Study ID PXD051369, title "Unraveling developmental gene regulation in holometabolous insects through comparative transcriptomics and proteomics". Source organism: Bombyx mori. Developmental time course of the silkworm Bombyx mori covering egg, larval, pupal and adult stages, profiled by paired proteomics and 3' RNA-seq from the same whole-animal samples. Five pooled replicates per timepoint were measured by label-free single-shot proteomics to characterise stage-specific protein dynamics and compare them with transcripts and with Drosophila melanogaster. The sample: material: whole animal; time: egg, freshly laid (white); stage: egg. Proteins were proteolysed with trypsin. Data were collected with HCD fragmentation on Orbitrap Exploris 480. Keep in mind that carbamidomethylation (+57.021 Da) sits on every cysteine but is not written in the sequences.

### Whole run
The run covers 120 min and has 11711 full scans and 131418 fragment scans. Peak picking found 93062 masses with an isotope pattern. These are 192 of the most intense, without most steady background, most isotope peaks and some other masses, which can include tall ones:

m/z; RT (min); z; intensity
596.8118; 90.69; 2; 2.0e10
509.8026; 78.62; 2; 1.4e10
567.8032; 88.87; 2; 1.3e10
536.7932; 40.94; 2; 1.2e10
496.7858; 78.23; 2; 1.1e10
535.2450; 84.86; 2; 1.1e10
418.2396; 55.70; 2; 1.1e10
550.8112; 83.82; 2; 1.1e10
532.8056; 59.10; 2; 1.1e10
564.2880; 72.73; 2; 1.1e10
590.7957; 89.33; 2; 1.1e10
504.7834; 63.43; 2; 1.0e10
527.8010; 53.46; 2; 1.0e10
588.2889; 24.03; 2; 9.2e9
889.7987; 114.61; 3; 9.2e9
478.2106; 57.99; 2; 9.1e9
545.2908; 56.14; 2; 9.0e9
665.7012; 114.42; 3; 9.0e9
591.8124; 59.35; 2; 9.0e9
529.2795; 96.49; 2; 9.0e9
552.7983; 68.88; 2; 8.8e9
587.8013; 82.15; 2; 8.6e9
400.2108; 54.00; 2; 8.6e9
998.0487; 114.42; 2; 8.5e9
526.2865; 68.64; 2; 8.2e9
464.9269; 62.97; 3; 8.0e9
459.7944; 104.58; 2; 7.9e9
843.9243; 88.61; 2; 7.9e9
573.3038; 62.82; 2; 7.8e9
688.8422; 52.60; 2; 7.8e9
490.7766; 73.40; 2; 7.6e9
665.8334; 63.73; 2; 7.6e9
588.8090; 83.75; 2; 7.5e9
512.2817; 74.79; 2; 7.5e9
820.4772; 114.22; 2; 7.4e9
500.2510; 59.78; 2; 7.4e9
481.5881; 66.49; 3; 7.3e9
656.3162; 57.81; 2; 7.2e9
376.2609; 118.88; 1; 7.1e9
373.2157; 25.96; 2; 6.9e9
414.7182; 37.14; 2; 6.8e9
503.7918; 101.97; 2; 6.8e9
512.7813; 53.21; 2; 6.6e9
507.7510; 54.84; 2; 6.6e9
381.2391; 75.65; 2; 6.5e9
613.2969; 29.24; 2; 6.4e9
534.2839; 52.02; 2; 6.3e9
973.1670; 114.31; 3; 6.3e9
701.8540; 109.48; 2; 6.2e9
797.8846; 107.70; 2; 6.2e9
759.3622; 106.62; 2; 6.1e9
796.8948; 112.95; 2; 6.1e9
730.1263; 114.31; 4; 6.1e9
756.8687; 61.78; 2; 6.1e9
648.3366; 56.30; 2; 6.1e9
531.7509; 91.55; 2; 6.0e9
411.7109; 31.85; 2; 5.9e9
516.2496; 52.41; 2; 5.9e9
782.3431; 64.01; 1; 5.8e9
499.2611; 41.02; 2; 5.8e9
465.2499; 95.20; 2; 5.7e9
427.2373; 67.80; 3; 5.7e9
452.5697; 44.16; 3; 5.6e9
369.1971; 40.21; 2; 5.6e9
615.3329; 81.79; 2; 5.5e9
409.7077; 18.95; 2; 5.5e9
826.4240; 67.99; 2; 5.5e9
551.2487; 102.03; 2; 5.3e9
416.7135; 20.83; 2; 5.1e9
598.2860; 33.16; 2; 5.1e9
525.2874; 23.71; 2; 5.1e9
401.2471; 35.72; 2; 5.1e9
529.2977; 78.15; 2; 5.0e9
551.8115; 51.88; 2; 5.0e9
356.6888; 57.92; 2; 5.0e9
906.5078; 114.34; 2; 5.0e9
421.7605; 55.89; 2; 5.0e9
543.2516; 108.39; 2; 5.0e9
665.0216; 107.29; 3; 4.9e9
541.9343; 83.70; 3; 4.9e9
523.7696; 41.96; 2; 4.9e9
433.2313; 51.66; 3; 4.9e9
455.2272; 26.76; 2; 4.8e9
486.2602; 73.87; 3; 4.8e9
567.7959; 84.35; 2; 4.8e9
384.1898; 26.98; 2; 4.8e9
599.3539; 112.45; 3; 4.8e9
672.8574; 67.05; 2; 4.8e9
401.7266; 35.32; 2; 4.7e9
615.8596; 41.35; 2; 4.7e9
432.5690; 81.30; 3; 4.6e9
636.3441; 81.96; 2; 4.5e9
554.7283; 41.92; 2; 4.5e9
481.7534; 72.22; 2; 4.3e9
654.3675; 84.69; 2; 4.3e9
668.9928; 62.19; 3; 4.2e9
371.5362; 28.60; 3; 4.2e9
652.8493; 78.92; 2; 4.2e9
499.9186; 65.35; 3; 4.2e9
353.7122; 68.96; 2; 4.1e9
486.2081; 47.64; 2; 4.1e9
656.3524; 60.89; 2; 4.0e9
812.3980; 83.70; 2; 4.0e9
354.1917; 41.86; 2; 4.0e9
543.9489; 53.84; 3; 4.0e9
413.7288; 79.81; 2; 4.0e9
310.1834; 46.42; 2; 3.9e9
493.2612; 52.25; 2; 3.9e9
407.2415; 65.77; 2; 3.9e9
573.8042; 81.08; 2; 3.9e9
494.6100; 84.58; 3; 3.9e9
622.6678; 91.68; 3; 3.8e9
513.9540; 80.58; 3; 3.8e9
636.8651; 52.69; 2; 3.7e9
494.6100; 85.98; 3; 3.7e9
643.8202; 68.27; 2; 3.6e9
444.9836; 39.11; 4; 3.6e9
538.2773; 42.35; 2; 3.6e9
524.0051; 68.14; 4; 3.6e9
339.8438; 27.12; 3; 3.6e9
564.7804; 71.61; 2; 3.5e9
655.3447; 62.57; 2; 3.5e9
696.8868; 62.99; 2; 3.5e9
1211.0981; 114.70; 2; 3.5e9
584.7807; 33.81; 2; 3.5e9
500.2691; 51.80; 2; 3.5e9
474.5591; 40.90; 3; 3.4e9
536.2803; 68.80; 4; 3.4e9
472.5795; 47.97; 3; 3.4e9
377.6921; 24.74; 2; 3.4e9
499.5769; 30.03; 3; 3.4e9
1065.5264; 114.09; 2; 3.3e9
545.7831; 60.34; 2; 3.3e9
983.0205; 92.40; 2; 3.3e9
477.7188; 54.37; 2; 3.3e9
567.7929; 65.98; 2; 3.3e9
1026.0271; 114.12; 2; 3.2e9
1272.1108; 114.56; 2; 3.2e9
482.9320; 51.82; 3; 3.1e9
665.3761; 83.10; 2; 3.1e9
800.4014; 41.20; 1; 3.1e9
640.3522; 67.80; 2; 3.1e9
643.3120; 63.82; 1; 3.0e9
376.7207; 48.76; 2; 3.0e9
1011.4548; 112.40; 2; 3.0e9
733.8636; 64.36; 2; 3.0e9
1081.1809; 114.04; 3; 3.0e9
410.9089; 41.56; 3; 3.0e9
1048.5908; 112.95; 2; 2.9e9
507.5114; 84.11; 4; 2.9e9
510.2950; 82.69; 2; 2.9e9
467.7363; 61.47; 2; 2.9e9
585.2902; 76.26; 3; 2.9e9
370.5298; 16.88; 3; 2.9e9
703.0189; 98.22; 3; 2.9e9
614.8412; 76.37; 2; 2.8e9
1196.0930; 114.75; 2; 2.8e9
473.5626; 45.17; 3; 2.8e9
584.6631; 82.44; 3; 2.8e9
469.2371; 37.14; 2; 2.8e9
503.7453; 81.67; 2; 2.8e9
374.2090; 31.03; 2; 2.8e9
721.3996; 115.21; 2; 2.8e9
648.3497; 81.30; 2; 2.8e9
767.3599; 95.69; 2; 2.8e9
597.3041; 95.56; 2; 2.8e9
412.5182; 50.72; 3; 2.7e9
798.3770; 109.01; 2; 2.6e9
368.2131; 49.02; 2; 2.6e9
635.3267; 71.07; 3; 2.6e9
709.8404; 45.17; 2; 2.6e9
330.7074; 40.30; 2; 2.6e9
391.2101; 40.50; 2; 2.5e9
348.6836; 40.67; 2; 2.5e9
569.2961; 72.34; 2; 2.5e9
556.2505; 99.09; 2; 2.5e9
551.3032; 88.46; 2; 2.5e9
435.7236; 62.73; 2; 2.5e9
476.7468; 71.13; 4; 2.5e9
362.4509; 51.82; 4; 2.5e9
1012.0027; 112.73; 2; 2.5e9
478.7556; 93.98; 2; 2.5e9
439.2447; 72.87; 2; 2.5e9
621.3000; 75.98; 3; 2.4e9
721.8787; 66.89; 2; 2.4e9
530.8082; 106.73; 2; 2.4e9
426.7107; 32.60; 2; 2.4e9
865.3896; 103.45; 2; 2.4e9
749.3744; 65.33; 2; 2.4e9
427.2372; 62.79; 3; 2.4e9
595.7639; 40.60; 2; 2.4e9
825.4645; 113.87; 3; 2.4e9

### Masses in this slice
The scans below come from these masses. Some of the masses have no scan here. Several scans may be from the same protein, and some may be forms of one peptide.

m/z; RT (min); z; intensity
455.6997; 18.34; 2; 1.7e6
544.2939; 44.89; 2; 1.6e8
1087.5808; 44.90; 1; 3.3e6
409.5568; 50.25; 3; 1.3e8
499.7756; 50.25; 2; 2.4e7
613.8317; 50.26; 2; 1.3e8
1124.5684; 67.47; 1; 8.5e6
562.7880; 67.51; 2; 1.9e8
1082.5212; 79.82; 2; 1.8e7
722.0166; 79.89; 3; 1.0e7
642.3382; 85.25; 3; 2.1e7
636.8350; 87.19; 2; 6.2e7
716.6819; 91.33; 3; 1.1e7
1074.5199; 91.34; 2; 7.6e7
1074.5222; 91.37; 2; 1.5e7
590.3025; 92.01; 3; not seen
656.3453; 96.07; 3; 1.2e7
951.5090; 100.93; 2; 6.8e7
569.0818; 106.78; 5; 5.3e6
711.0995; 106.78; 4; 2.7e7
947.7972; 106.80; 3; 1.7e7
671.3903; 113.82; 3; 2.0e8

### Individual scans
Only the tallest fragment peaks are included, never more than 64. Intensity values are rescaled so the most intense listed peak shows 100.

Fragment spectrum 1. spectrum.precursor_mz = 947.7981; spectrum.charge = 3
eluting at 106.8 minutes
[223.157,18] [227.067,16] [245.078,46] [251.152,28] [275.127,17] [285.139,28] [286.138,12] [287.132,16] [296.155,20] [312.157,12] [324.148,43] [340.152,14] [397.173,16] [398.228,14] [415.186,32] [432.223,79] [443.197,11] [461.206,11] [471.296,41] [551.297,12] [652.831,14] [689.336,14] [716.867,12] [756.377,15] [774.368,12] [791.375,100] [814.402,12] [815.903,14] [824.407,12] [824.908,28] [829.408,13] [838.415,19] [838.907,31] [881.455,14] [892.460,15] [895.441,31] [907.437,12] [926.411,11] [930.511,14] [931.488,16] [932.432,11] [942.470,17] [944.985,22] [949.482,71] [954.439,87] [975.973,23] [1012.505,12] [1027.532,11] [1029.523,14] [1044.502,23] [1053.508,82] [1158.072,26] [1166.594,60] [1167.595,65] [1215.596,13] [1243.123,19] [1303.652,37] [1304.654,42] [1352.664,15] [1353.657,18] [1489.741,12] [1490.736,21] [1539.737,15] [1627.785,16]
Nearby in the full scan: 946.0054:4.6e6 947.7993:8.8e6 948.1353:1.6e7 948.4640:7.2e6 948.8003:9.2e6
First choice: EDIGINLHHWHWHLVYPFDAADR [0.99]
Protein: Phenoloxidase subunit 1 (Q27451)
Ion assignments: 227.07 -> b_2-H2O, 245.08 -> b_2, 340.15 -> b_3-H2O, 397.17 -> b_4-H2O, 415.19 -> b_4, 432.22 -> y_4, 461.21 -> int. HHW, 791.38 -> y_7, 892.46 -> b_8, 954.44 -> y_8, 1029.52 -> b_9, 1053.51 -> y_9, 1166.59 -> y_10, 1167.60 -> y_10 isotope, 1215.60 -> b_10, 1303.65 -> y_11, 1304.65 -> y_11 isotope, 1352.66 -> b_11, 1353.66 -> b_11 isotope, 1489.74 -> y_12, 1490.74 -> y_12 isotope

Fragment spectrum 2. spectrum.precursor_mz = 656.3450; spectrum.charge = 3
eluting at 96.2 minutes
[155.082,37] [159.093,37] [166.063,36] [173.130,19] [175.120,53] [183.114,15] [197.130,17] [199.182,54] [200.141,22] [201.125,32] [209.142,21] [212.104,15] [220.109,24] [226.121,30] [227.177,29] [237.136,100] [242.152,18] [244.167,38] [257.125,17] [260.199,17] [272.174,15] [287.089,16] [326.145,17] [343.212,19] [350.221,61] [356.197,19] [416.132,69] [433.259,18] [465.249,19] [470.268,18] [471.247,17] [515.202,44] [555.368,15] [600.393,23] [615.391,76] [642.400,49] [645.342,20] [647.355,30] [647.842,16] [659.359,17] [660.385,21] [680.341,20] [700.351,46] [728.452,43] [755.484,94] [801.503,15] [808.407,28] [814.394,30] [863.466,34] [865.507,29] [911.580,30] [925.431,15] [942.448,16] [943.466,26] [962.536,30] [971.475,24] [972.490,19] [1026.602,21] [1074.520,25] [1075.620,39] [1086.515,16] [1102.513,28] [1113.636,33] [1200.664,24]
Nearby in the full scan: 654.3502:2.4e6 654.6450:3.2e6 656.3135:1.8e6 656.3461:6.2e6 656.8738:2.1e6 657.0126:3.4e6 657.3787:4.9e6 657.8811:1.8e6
First choice: unassigned

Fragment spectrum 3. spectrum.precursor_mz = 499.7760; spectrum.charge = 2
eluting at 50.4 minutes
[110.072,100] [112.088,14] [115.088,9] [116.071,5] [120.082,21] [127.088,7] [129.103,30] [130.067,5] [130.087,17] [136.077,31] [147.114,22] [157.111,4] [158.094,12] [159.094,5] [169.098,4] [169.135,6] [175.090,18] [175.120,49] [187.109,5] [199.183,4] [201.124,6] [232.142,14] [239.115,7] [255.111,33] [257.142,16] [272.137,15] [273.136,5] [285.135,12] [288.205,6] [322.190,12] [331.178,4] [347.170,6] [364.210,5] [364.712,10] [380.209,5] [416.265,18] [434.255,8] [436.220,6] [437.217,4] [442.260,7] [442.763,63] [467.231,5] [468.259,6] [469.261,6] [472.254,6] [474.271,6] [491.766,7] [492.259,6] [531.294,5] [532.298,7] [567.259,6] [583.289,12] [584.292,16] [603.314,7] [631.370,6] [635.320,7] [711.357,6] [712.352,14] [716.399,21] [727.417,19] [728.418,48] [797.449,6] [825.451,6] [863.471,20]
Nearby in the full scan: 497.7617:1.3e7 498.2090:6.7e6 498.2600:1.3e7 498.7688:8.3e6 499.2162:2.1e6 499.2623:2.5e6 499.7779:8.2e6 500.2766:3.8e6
First choice: DRPVDQIR [0.99]
Protein: Phenoloxidase subunit 1 (Q27451)
Ion assignments: 112.09 -> imm. R-NH3, 157.11 -> y_1-H2O, 158.09 -> y_1-NH3, 175.12 -> y_1, 255.11 -> b_2-NH3, 257.14 -> y_4-H2O++, 272.14 -> b_2, 288.21 -> y_2, 347.17 -> b_6-H2O++, 364.21 -> y_6++, 416.27 -> y_3, 442.26 -> y_7++, 468.26 -> b_4, 531.29 -> y_4, 583.29 -> b_5, 711.36 -> b_6, 727.42 -> y_6

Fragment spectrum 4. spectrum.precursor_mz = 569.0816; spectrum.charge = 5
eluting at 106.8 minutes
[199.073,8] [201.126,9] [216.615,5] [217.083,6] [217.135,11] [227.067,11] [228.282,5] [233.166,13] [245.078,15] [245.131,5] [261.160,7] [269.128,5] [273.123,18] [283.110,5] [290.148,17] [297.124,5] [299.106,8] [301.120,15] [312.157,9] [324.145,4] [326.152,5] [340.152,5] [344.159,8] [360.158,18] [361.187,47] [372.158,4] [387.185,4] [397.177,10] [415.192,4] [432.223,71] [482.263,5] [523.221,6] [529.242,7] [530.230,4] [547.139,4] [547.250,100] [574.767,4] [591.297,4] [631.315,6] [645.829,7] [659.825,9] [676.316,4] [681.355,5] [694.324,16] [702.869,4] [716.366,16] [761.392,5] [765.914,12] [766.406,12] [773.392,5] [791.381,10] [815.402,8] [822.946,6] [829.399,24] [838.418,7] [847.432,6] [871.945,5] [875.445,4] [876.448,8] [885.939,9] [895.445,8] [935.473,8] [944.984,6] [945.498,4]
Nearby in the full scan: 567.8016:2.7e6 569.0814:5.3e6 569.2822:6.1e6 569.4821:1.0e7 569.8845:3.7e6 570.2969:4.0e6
The same neutral mass as scan 1, in a different charge state and at about the same time. Recurring here: scan 1's b_2, y_4 and y_7.
First choice: EDIGINLHHWHWHLVYPFDAADR [0.90]
Protein: Phenoloxidase subunit 1 (Q27451)
Ion assignments: 216.62 -> y_4++, 217.08 -> a_2, 217.14 -> int. PF-CO, 227.07 -> b_2-H2O, 245.08 -> b_2, 245.13 -> int. PF, 273.12 -> y_2-NH3, 290.15 -> y_2, 324.15 -> int. HW, 340.15 -> b_3-H2O, 344.16 -> y_3-NH3, 360.16 -> int. PFD, 361.19 -> y_3, 387.19 -> y_7-H2O++, 397.18 -> b_4-H2O, 415.19 -> y_4-NH3, 432.22 -> y_4, 523.22 -> int. YPFD, 529.24 -> y_5-H2O, 530.23 -> y_5-NH3, 547.25 -> y_5, 676.32 -> y_6-H2O, 694.32 -> y_6, 791.38 -> y_7, 829.40 -> b_13-H2O++, 838.42 -> b_13++, 875.45 -> b_8-NH3, 885.94 -> b_14-H2O++, 935.47 -> b_15-H2O++

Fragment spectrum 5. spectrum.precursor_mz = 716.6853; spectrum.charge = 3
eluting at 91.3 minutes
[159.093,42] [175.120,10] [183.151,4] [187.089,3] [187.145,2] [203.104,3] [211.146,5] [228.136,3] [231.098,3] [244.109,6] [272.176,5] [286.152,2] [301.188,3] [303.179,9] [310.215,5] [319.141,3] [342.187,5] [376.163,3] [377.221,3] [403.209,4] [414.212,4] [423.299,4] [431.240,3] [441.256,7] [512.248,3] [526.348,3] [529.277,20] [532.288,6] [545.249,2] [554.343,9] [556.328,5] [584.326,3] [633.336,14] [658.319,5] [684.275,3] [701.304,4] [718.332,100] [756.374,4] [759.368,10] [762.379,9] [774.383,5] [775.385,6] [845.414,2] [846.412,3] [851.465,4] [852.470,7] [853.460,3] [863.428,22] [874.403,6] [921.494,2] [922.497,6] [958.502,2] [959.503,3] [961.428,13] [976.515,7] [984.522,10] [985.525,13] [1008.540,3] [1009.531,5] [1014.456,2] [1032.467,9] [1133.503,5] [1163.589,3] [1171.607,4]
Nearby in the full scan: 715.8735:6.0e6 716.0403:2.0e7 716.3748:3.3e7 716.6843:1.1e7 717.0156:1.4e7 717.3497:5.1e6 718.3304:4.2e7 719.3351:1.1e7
First choice: MPIVIPSNYTASDTEPEQR [0.99]
Protein: Phenoloxidase subunit 1 (Q27451)
Ion assignments: 175.12 -> y_1, 286.15 -> y_2-NH3, 303.18 -> y_2, 310.22 -> int. PIV, 342.19 -> b_3, 414.21 -> y_3-H2O, 423.30 -> int. PIVI, 441.26 -> b_4, 512.25 -> y_4-NH3, 526.35 -> a_5, 529.28 -> y_4, 554.34 -> b_5, 658.32 -> y_5, 759.37 -> y_6, 852.47 -> b_8, 874.40 -> y_7, 961.43 -> y_8, 1014.46 -> y_9-H2O, 1032.47 -> y_9
Likely co-fragmented peptide: FLSHSTTPLWLTETTQQR, charge 3, m/z 716.04; its peaks: 431.24 -> y_3, 532.29 -> y_4, 633.34 -> y_5, 762.38 -> y_6, 774.38 -> b_7, 863.43 -> y_7, 976.52 -> y_8, 984.52 -> b_9

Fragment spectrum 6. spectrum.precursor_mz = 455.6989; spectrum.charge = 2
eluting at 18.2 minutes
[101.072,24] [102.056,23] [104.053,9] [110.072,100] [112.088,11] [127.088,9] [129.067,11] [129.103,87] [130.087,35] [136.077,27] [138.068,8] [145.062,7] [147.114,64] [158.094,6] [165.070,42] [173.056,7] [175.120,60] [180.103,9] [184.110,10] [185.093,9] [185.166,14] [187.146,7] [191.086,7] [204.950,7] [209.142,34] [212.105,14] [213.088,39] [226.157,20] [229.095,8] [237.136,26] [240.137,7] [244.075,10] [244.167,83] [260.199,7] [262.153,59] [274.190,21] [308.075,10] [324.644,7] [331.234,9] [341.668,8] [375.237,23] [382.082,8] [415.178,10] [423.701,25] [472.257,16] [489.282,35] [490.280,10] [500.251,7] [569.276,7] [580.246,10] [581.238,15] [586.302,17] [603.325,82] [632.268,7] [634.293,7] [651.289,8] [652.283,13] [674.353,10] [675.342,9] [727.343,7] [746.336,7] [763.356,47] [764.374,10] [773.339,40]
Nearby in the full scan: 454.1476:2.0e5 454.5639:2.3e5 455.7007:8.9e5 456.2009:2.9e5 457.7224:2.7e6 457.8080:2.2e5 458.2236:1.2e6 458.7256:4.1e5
First choice: M(+15.99)CNNLSR [0.99]
Protein: Phenoloxidase subunit 1 (Q27451)
Ion assignments: 104.05 -> imm. M, 112.09 -> imm. R-NH3, 158.09 -> y_1-NH3, 175.12 -> y_1, 244.08 -> b_2-CH4SO, 262.15 -> y_2, 308.08 -> b_2, 375.24 -> y_3, 423.70 -> prec-CH4SO++, 472.26 -> y_4-NH3, 489.28 -> y_4, 586.30 -> y_5-NH3, 603.33 -> y_5, 746.34 -> y_6-NH3, 763.36 -> y_6

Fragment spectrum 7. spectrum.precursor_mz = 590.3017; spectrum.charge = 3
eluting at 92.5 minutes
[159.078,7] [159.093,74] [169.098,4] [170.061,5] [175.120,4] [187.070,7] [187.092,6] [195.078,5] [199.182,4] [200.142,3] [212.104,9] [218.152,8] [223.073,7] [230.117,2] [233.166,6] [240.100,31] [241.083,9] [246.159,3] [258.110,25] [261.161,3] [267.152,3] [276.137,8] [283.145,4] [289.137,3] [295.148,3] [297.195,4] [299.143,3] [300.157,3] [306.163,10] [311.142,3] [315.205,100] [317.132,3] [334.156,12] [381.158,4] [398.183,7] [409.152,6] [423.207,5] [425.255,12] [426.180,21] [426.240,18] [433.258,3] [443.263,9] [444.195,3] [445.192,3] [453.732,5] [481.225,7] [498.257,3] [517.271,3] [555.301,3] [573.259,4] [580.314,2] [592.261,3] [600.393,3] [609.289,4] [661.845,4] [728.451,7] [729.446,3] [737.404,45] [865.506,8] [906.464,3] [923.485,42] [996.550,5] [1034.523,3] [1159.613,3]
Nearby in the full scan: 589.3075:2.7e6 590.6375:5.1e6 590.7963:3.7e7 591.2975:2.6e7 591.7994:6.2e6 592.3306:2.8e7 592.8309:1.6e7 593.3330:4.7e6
First choice: GELFYYMHQQIIAR [0.90]
Protein: Phenoloxidase subunit 1 (Q27451)
Ion assignments: 159.08 -> a_2, 175.12 -> y_1, 187.07 -> b_2, 246.16 -> y_2, 300.16 -> b_3, 433.26 -> y_7++, 580.31 -> y_9++, 600.39 -> y_5, 661.85 -> y_10++, 728.45 -> y_6, 865.51 -> y_7, 996.55 -> y_8, 1159.61 -> y_9

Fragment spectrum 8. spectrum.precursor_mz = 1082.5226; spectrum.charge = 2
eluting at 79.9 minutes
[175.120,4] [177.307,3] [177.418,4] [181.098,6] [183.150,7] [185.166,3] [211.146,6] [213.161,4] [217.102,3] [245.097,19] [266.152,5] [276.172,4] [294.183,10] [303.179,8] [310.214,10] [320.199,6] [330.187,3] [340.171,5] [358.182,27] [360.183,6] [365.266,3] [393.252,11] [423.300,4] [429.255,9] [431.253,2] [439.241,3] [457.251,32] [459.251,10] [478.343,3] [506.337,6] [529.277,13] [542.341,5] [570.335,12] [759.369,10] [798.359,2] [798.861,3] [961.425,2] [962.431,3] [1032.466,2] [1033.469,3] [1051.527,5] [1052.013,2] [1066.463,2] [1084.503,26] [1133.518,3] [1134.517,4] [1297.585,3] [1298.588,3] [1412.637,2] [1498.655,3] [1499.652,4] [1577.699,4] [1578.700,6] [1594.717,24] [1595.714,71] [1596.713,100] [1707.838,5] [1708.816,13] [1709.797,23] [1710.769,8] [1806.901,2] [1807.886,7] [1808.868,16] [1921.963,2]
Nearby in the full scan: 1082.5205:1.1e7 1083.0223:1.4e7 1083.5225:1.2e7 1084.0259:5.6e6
Against scan 5, the neutral mass is about 16.00 Da heavier. The peaks in common include scan 5's y_1, y_2, y_4, y_6, y_8 and y_9. Shifted by that mass: scan 5's b_3 to 358.18, b_4 to 457.25, b_5 to 570.34.
First choice: M(+15.99)PIVIPSNYTASDTEPEQR [0.99]
Protein: Phenoloxidase subunit 1 (Q27451)
Ion assignments: 175.12 -> y_1, 181.10 -> b_2-CH4SO, 217.10 -> a_2, 245.10 -> b_2, 294.18 -> b_3-CH4SO, 303.18 -> y_2, 310.21 -> int. PIV, 330.19 -> a_3, 340.17 -> b_3-H2O, 358.18 -> b_3, 393.25 -> b_4-CH4SO, 423.30 -> int. PIVI, 429.26 -> a_4, 439.24 -> b_4-H2O, 457.25 -> b_4, 506.34 -> b_5-CH4SO, 529.28 -> y_4, 542.34 -> a_5, 570.34 -> b_5, 759.37 -> y_6, 961.43 -> y_8, 962.43 -> y_8 isotope, 1032.47 -> y_9, 1133.52 -> y_10, 1134.52 -> y_10 isotope, 1594.72 -> y_14

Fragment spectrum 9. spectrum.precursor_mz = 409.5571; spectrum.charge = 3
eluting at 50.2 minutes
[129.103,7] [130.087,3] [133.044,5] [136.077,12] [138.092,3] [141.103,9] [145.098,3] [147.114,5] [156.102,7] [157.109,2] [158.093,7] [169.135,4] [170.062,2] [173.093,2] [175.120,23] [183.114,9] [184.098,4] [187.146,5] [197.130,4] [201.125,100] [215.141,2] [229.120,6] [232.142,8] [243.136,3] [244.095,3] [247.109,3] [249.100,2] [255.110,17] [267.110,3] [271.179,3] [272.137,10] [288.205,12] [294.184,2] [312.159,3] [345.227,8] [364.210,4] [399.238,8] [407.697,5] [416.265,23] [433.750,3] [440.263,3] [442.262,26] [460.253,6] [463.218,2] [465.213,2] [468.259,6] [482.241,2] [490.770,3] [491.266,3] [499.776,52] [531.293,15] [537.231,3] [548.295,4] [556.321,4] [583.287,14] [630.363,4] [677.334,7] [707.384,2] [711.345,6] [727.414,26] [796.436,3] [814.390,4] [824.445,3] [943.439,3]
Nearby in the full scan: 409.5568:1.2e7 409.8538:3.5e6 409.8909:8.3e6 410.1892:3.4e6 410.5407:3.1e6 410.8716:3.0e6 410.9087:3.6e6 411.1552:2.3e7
Against scan 3, the neutral mass is about 228.11 Da heavier. The two peak together, so the shorter may have broken off the longer in the ion source. Recurring here: scan 3's y_1, y_2, y_3, y_4, y_6, y_6++ and y_7++.
First choice: DLDRPVDQIR [0.99]
Protein: Phenoloxidase subunit 1 (Q27451)
Ion assignments: 157.11 -> y_1-H2O, 158.09 -> y_1-NH3, 169.14 -> int. PV-CO, 175.12 -> y_1, 197.13 -> int. PV, 201.13 -> a_2, 229.12 -> b_2, 244.10 -> int. DQ, 271.18 -> y_2-NH3, 272.14 -> int. DR, 288.21 -> y_2, 312.16 -> int. PVD, 364.21 -> y_6++, 399.24 -> y_3-NH3, 416.27 -> y_3, 433.75 -> y_7-NH3++, 442.26 -> y_7++, 468.26 -> int. DRPV, 482.24 -> b_4-H2O, 490.77 -> y_8-H2O++, 491.27 -> y_8-NH3++, 499.78 -> y_8++, 531.29 -> y_4, 556.32 -> y_9++, 630.36 -> y_5, 727.41 -> y_6

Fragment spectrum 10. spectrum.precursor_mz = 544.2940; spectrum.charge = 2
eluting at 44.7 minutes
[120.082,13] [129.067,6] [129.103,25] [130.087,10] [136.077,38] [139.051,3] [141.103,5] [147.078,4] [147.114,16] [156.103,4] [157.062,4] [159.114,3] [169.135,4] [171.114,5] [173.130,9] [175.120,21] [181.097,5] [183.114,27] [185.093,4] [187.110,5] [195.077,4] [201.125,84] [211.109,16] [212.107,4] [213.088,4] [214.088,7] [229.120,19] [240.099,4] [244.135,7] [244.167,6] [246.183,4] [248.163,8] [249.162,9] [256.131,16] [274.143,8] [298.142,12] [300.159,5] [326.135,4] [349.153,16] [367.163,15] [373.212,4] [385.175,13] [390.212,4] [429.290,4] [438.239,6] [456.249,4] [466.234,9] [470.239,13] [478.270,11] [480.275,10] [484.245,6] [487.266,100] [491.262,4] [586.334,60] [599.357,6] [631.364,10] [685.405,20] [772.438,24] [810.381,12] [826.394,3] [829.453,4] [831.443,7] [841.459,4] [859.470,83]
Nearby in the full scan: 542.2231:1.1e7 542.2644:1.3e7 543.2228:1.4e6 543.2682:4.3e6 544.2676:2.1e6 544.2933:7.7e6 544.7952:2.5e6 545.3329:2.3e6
First choice: EVSSVVPSGAR [0.99]
Protein: Phenoloxidase subunit 1 (Q27451)
Ion assignments: 129.07 -> int. GA, 159.11 -> int. VS-CO, 175.12 -> y_1, 185.09 -> int. PS, 187.11 -> int. VS, 201.13 -> a_2, 211.11 -> b_2-H2O, 229.12 -> b_2, 244.14 -> y_5++, 256.13 -> int. VSS-H2O, 274.14 -> int. VSS, 298.14 -> b_3-H2O, 373.21 -> int. VSSV, 385.18 -> b_4-H2O, 390.21 -> y_4, 470.24 -> y_5-NH3, 484.25 -> b_5-H2O, 487.27 -> y_5, 586.33 -> y_6, 685.41 -> y_7, 772.44 -> y_8, 841.46 -> y_9-H2O, 859.47 -> y_9

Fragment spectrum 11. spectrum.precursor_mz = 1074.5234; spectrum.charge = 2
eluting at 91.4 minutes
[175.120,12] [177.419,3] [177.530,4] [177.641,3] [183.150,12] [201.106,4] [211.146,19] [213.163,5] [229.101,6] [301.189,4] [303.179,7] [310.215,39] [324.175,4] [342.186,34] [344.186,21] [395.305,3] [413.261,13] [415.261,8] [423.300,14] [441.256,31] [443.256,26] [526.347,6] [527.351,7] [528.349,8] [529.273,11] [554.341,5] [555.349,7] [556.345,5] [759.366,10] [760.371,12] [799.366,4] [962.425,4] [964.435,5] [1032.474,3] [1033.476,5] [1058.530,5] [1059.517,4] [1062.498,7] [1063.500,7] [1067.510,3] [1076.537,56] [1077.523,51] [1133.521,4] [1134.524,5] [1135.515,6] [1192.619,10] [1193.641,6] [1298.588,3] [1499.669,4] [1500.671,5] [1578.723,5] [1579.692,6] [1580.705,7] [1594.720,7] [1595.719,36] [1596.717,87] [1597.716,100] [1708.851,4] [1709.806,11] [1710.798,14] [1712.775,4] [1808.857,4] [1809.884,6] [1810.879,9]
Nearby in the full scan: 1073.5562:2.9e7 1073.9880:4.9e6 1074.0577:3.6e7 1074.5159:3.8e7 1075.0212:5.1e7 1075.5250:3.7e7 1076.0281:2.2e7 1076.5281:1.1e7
The same neutral mass as scan 5, at another charge and at about the same time. The peaks in common include scan 5's b_3, b_4, b_5, y_1, y_2, y_4, y_6 and y_9.
First choice: MPIVIPSNYTASDTEPEQR [0.99]
Protein: Phenoloxidase subunit 1 (Q27451)
Ion assignments: 175.12 -> y_1, 201.11 -> a_2, 229.10 -> b_2, 303.18 -> y_2, 324.18 -> b_3-H2O, 342.19 -> b_3, 413.26 -> a_4, 441.26 -> b_4, 526.35 -> a_5, 529.27 -> y_4, 554.34 -> b_5, 759.37 -> y_6, 1032.47 -> y_9, 1133.52 -> y_10, 1134.52 -> y_10 isotope, 1594.72 -> y_14

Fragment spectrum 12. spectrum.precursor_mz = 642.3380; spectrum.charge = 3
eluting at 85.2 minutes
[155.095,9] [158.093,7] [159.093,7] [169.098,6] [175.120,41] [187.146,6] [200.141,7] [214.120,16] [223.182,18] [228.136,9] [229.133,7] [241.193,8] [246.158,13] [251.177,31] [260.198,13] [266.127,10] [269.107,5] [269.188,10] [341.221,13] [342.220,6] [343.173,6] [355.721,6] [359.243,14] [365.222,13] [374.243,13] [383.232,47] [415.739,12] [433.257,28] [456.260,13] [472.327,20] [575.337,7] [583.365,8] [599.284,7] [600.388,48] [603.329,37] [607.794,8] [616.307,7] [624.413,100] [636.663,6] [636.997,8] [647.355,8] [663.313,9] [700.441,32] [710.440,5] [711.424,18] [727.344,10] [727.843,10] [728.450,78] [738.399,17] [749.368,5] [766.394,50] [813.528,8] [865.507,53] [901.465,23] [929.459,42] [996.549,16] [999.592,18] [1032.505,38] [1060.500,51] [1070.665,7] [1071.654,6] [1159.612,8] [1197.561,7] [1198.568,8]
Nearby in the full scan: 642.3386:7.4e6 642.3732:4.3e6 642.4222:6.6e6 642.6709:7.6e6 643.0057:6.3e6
Relative to scan 7, the neutral mass is about 156.11 Da heavier. The peaks in common include that scan's y_1, y_2, y_5, y_6, y_7, y_7++, y_8 and y_9. Shifted by that mass: that scan's b_2 to 343.17 (b_3 here), b_3 to 456.26 (b_4 here).
First choice: RGELFYYMHQQIIAR [0.99]
Protein: Phenoloxidase subunit 1 (Q27451)
Ion assignments: 158.09 -> y_1-NH3, 175.12 -> y_1, 229.13 -> y_2-NH3, 246.16 -> y_2, 266.13 -> int. HQ, 269.11 -> int. MH, 342.22 -> y_3-NH3, 343.17 -> b_3, 359.24 -> y_3, 433.26 -> y_7++, 456.26 -> b_4, 472.33 -> y_4, 575.34 -> a_5, 583.37 -> y_5-NH3, 599.28 -> b_9++, 600.39 -> y_5, 603.33 -> b_5, 636.66 -> prec-NH3+++, 637.00 -> prec-NH3+++ isotope, 663.31 -> b_10++, 711.42 -> y_6-NH3, 727.34 -> b_11++, 727.84 -> b_11++ isotope, 728.45 -> y_6, 738.40 -> a_6, 749.37 -> b_6-NH3, 766.39 -> b_6, 865.51 -> y_7, 901.47 -> a_7, 929.46 -> b_7, 996.55 -> y_8, 1032.51 -> a_8, 1060.50 -> b_8, 1159.61 -> y_9, 1197.56 -> b_9, 1198.57 -> b_9 isotope
Likely co-fragmented peptide: AAAAGELPLTTLR, charge 2, m/z 642.38; its peaks: 214.12 -> b_3, 700.44 -> y_6, 813.53 -> y_7, 999.59 -> y_9

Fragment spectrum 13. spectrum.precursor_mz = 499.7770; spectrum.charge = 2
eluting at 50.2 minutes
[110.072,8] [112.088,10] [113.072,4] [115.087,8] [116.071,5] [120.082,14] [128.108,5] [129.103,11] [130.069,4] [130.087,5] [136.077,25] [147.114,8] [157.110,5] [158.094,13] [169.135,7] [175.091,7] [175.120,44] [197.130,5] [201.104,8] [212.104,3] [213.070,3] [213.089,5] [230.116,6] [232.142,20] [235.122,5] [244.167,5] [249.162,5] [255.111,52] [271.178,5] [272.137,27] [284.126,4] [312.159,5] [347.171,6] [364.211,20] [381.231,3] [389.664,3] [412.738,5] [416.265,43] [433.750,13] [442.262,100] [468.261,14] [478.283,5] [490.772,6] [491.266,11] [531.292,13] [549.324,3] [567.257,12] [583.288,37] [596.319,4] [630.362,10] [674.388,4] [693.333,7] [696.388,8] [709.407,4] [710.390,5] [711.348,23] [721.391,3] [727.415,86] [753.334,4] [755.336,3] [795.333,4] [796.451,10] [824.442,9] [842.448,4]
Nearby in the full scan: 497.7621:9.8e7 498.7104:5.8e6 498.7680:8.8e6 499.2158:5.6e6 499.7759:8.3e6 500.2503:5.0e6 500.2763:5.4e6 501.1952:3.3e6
Same precursor as scan 3 and at about the same time. The peaks in common include that scan's b_5, b_6, y_1, y_3, y_4, y_6, y_6++ and y_7++.
First choice: DRPVDQIR [0.99]
Protein: Phenoloxidase subunit 1 (Q27451)
Ion assignments: 112.09 -> imm. R-NH3, 157.11 -> y_1-H2O, 158.09 -> y_1-NH3, 169.14 -> int. PV-CO, 175.12 -> y_1, 197.13 -> int. PV, 255.11 -> b_2-NH3, 271.18 -> y_2-NH3, 272.14 -> b_2, 312.16 -> int. PVD, 347.17 -> b_6-H2O++, 364.21 -> y_6++, 416.27 -> y_3, 433.75 -> y_7-NH3++, 442.26 -> y_7++, 468.26 -> b_4, 490.77 -> prec-H2O++, 491.27 -> prec-NH3++, 531.29 -> y_4, 583.29 -> b_5, 630.36 -> y_5, 693.33 -> b_6-H2O, 709.41 -> y_6-H2O, 710.39 -> y_6-NH3, 711.35 -> b_6, 727.42 -> y_6

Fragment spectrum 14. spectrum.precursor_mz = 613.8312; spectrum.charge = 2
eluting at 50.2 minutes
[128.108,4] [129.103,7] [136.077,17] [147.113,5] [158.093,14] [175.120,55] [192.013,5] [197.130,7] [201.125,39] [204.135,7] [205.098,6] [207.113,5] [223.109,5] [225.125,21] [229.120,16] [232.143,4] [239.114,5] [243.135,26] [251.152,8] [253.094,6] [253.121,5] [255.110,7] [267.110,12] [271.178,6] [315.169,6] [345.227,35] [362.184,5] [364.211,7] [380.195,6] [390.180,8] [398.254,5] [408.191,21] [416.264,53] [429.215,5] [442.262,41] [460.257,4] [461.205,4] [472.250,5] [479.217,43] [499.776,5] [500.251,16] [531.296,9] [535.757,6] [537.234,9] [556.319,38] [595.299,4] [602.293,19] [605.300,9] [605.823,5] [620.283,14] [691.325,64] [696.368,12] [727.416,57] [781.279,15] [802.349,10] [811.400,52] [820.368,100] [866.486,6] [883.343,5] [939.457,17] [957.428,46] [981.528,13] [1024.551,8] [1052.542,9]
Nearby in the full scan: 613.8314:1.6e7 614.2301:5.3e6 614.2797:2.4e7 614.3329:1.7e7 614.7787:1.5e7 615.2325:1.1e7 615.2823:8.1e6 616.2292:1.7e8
The same neutral mass as scan 9, at another charge and at about the same time. Shared peaks include scan 9's y_1, y_3, y_4, y_6, y_6++, y_7++, y_8++ and y_9++.
First choice: DLDRPVDQIR [0.99]
Protein: Phenoloxidase subunit 1 (Q27451)
Ion assignments: 158.09 -> y_1-NH3, 175.12 -> y_1, 197.13 -> int. PV, 201.13 -> a_2, 229.12 -> b_2, 271.18 -> y_2-NH3, 364.21 -> y_6++, 398.25 -> y_3-H2O, 416.26 -> y_3, 442.26 -> y_7++, 499.78 -> y_8++, 500.25 -> b_4, 531.30 -> y_4, 556.32 -> y_9++, 696.37 -> b_6, 727.42 -> y_6, 811.40 -> b_7, 866.49 -> y_7-NH3, 939.46 -> b_8, 1024.55 -> a_9, 1052.54 -> b_9

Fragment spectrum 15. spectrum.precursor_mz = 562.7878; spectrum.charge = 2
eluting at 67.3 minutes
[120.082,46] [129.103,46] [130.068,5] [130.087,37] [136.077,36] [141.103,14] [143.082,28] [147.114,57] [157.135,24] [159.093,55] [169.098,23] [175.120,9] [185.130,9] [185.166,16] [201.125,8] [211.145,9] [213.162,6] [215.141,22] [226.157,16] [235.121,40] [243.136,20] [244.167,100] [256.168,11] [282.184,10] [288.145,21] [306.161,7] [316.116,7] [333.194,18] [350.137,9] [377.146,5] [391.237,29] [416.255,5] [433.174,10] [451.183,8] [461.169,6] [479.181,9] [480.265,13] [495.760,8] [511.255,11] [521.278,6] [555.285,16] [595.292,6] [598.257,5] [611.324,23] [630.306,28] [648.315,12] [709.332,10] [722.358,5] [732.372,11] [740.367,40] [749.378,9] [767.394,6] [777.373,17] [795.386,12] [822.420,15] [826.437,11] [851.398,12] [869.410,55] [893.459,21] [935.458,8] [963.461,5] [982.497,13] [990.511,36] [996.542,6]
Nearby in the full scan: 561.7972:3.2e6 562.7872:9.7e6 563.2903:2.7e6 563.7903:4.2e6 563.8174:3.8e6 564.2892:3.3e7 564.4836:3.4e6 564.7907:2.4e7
First choice: AAIEEGYFPK [0.99]
Protein: Phenoloxidase subunit 1 (Q27451)
Ion assignments: 120.08 -> imm. F, 129.10 -> y_1-H2O, 130.09 -> y_1-NH3, 136.08 -> imm. Y, 143.08 -> b_2, 147.11 -> y_1, 157.14 -> int. AI-CO, 185.13 -> int. AI, 215.14 -> int. IE-CO, 226.16 -> y_2-H2O, 243.14 -> int. IE, 244.17 -> y_2, 256.17 -> b_3, 316.12 -> int. EEG, 350.14 -> int. EGY, 391.24 -> y_3, 479.18 -> int. EEGY, 611.32 -> y_5, 722.36 -> y_6-H2O, 740.37 -> y_6, 851.40 -> y_7-H2O, 869.41 -> y_7, 982.50 -> y_8

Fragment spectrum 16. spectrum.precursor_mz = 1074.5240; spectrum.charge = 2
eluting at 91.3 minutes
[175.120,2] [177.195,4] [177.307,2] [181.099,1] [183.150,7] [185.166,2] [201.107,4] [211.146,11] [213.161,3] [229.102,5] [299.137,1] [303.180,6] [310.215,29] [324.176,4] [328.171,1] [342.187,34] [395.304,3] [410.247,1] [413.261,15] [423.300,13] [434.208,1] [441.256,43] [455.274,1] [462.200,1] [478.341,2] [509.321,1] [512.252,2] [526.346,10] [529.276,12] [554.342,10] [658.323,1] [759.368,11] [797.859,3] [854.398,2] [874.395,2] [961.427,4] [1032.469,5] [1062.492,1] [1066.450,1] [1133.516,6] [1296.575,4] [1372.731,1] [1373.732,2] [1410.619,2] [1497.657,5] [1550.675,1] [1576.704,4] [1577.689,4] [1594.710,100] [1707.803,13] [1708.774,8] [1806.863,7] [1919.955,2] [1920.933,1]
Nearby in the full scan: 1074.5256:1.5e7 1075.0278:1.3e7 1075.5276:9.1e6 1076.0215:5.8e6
The same neutral mass as scan 5, in a different charge state and at about the same time. Shared peaks include that scan's y_1, y_2, y_4, y_5, y_6, y_7, y_8 and y_9.
First choice: MPIVIPSNYTASDTEPEQR [0.99]
Protein: Phenoloxidase subunit 1 (Q27451)
Ion assignments: 175.12 -> y_1, 183.15 -> int. PI-CO, 185.17 -> int. IV-CO, 201.11 -> a_2, 211.15 -> int. PI, 213.16 -> int. IV, 229.10 -> b_2, 299.14 -> int. PSN, 303.18 -> y_2, 310.22 -> int. PIV, 324.18 -> b_3-H2O, 342.19 -> b_3, 413.26 -> a_4, 423.30 -> int. PIVI, 441.26 -> b_4, 462.20 -> int. PSNY, 512.25 -> y_4-NH3, 526.35 -> a_5, 529.28 -> y_4, 554.34 -> b_5, 658.32 -> y_5, 759.37 -> y_6, 797.86 -> y_14++, 854.40 -> y_15++, 874.40 -> y_7, 961.43 -> y_8, 1032.47 -> y_9, 1133.52 -> y_10, 1296.58 -> y_11, 1410.62 -> y_12, 1497.66 -> y_13, 1576.70 -> y_14-H2O, 1577.69 -> y_14-NH3, 1594.71 -> y_14, 1707.80 -> y_15, 1806.86 -> y_16, 1919.96 -> y_17

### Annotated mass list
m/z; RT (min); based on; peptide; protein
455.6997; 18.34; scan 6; M(+15.99)CNNLSR; Phenoloxidase subunit 1 (Q27451)
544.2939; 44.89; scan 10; EVSSVVPSGAR; Phenoloxidase subunit 1 (Q27451)
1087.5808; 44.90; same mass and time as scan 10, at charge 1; EVSSVVPSGAR; Phenoloxidase subunit 1 (Q27451)
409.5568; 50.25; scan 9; DLDRPVDQIR; Phenoloxidase subunit 1 (Q27451)
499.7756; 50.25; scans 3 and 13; DRPVDQIR; Phenoloxidase subunit 1 (Q27451)
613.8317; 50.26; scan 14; DLDRPVDQIR; Phenoloxidase subunit 1 (Q27451)
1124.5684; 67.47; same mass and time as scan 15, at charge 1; AAIEEGYFPK; Phenoloxidase subunit 1 (Q27451)
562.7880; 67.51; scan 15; AAIEEGYFPK; Phenoloxidase subunit 1 (Q27451)
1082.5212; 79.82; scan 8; M(+15.99)PIVIPSNYTASDTEPEQR; Phenoloxidase subunit 1 (Q27451)
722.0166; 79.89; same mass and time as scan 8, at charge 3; M(+15.99)PIVIPSNYTASDTEPEQR; Phenoloxidase subunit 1 (Q27451)
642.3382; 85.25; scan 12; RGELFYYMHQQIIAR; Phenoloxidase subunit 1 (Q27451)
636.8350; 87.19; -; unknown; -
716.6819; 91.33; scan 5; MPIVIPSNYTASDTEPEQR; Phenoloxidase subunit 1 (Q27451)
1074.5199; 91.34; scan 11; MPIVIPSNYTASDTEPEQR; Phenoloxidase subunit 1 (Q27451)
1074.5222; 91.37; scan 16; MPIVIPSNYTASDTEPEQR; Phenoloxidase subunit 1 (Q27451)
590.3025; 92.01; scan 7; GELFYYMHQQIIAR; Phenoloxidase subunit 1 (Q27451)
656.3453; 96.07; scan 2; unknown; -
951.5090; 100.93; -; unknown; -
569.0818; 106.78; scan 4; EDIGINLHHWHWHLVYPFDAADR; Phenoloxidase subunit 1 (Q27451)
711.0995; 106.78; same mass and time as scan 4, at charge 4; EDIGINLHHWHWHLVYPFDAADR; Phenoloxidase subunit 1 (Q27451)
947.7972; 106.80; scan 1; EDIGINLHHWHWHLVYPFDAADR; Phenoloxidase subunit 1 (Q27451)
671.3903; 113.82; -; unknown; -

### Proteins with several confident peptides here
- Scans 1, 3, 4, 5, 6, 7, 8, 9, 10, 11, 12, 13, 14, 15 and 16: 9 peptides of Phenoloxidase subunit 1 (Q27451). These scans cover residues 166-195, 201-223, 231-245, 251-257, 266-275 and 296-305 of its 685 residues.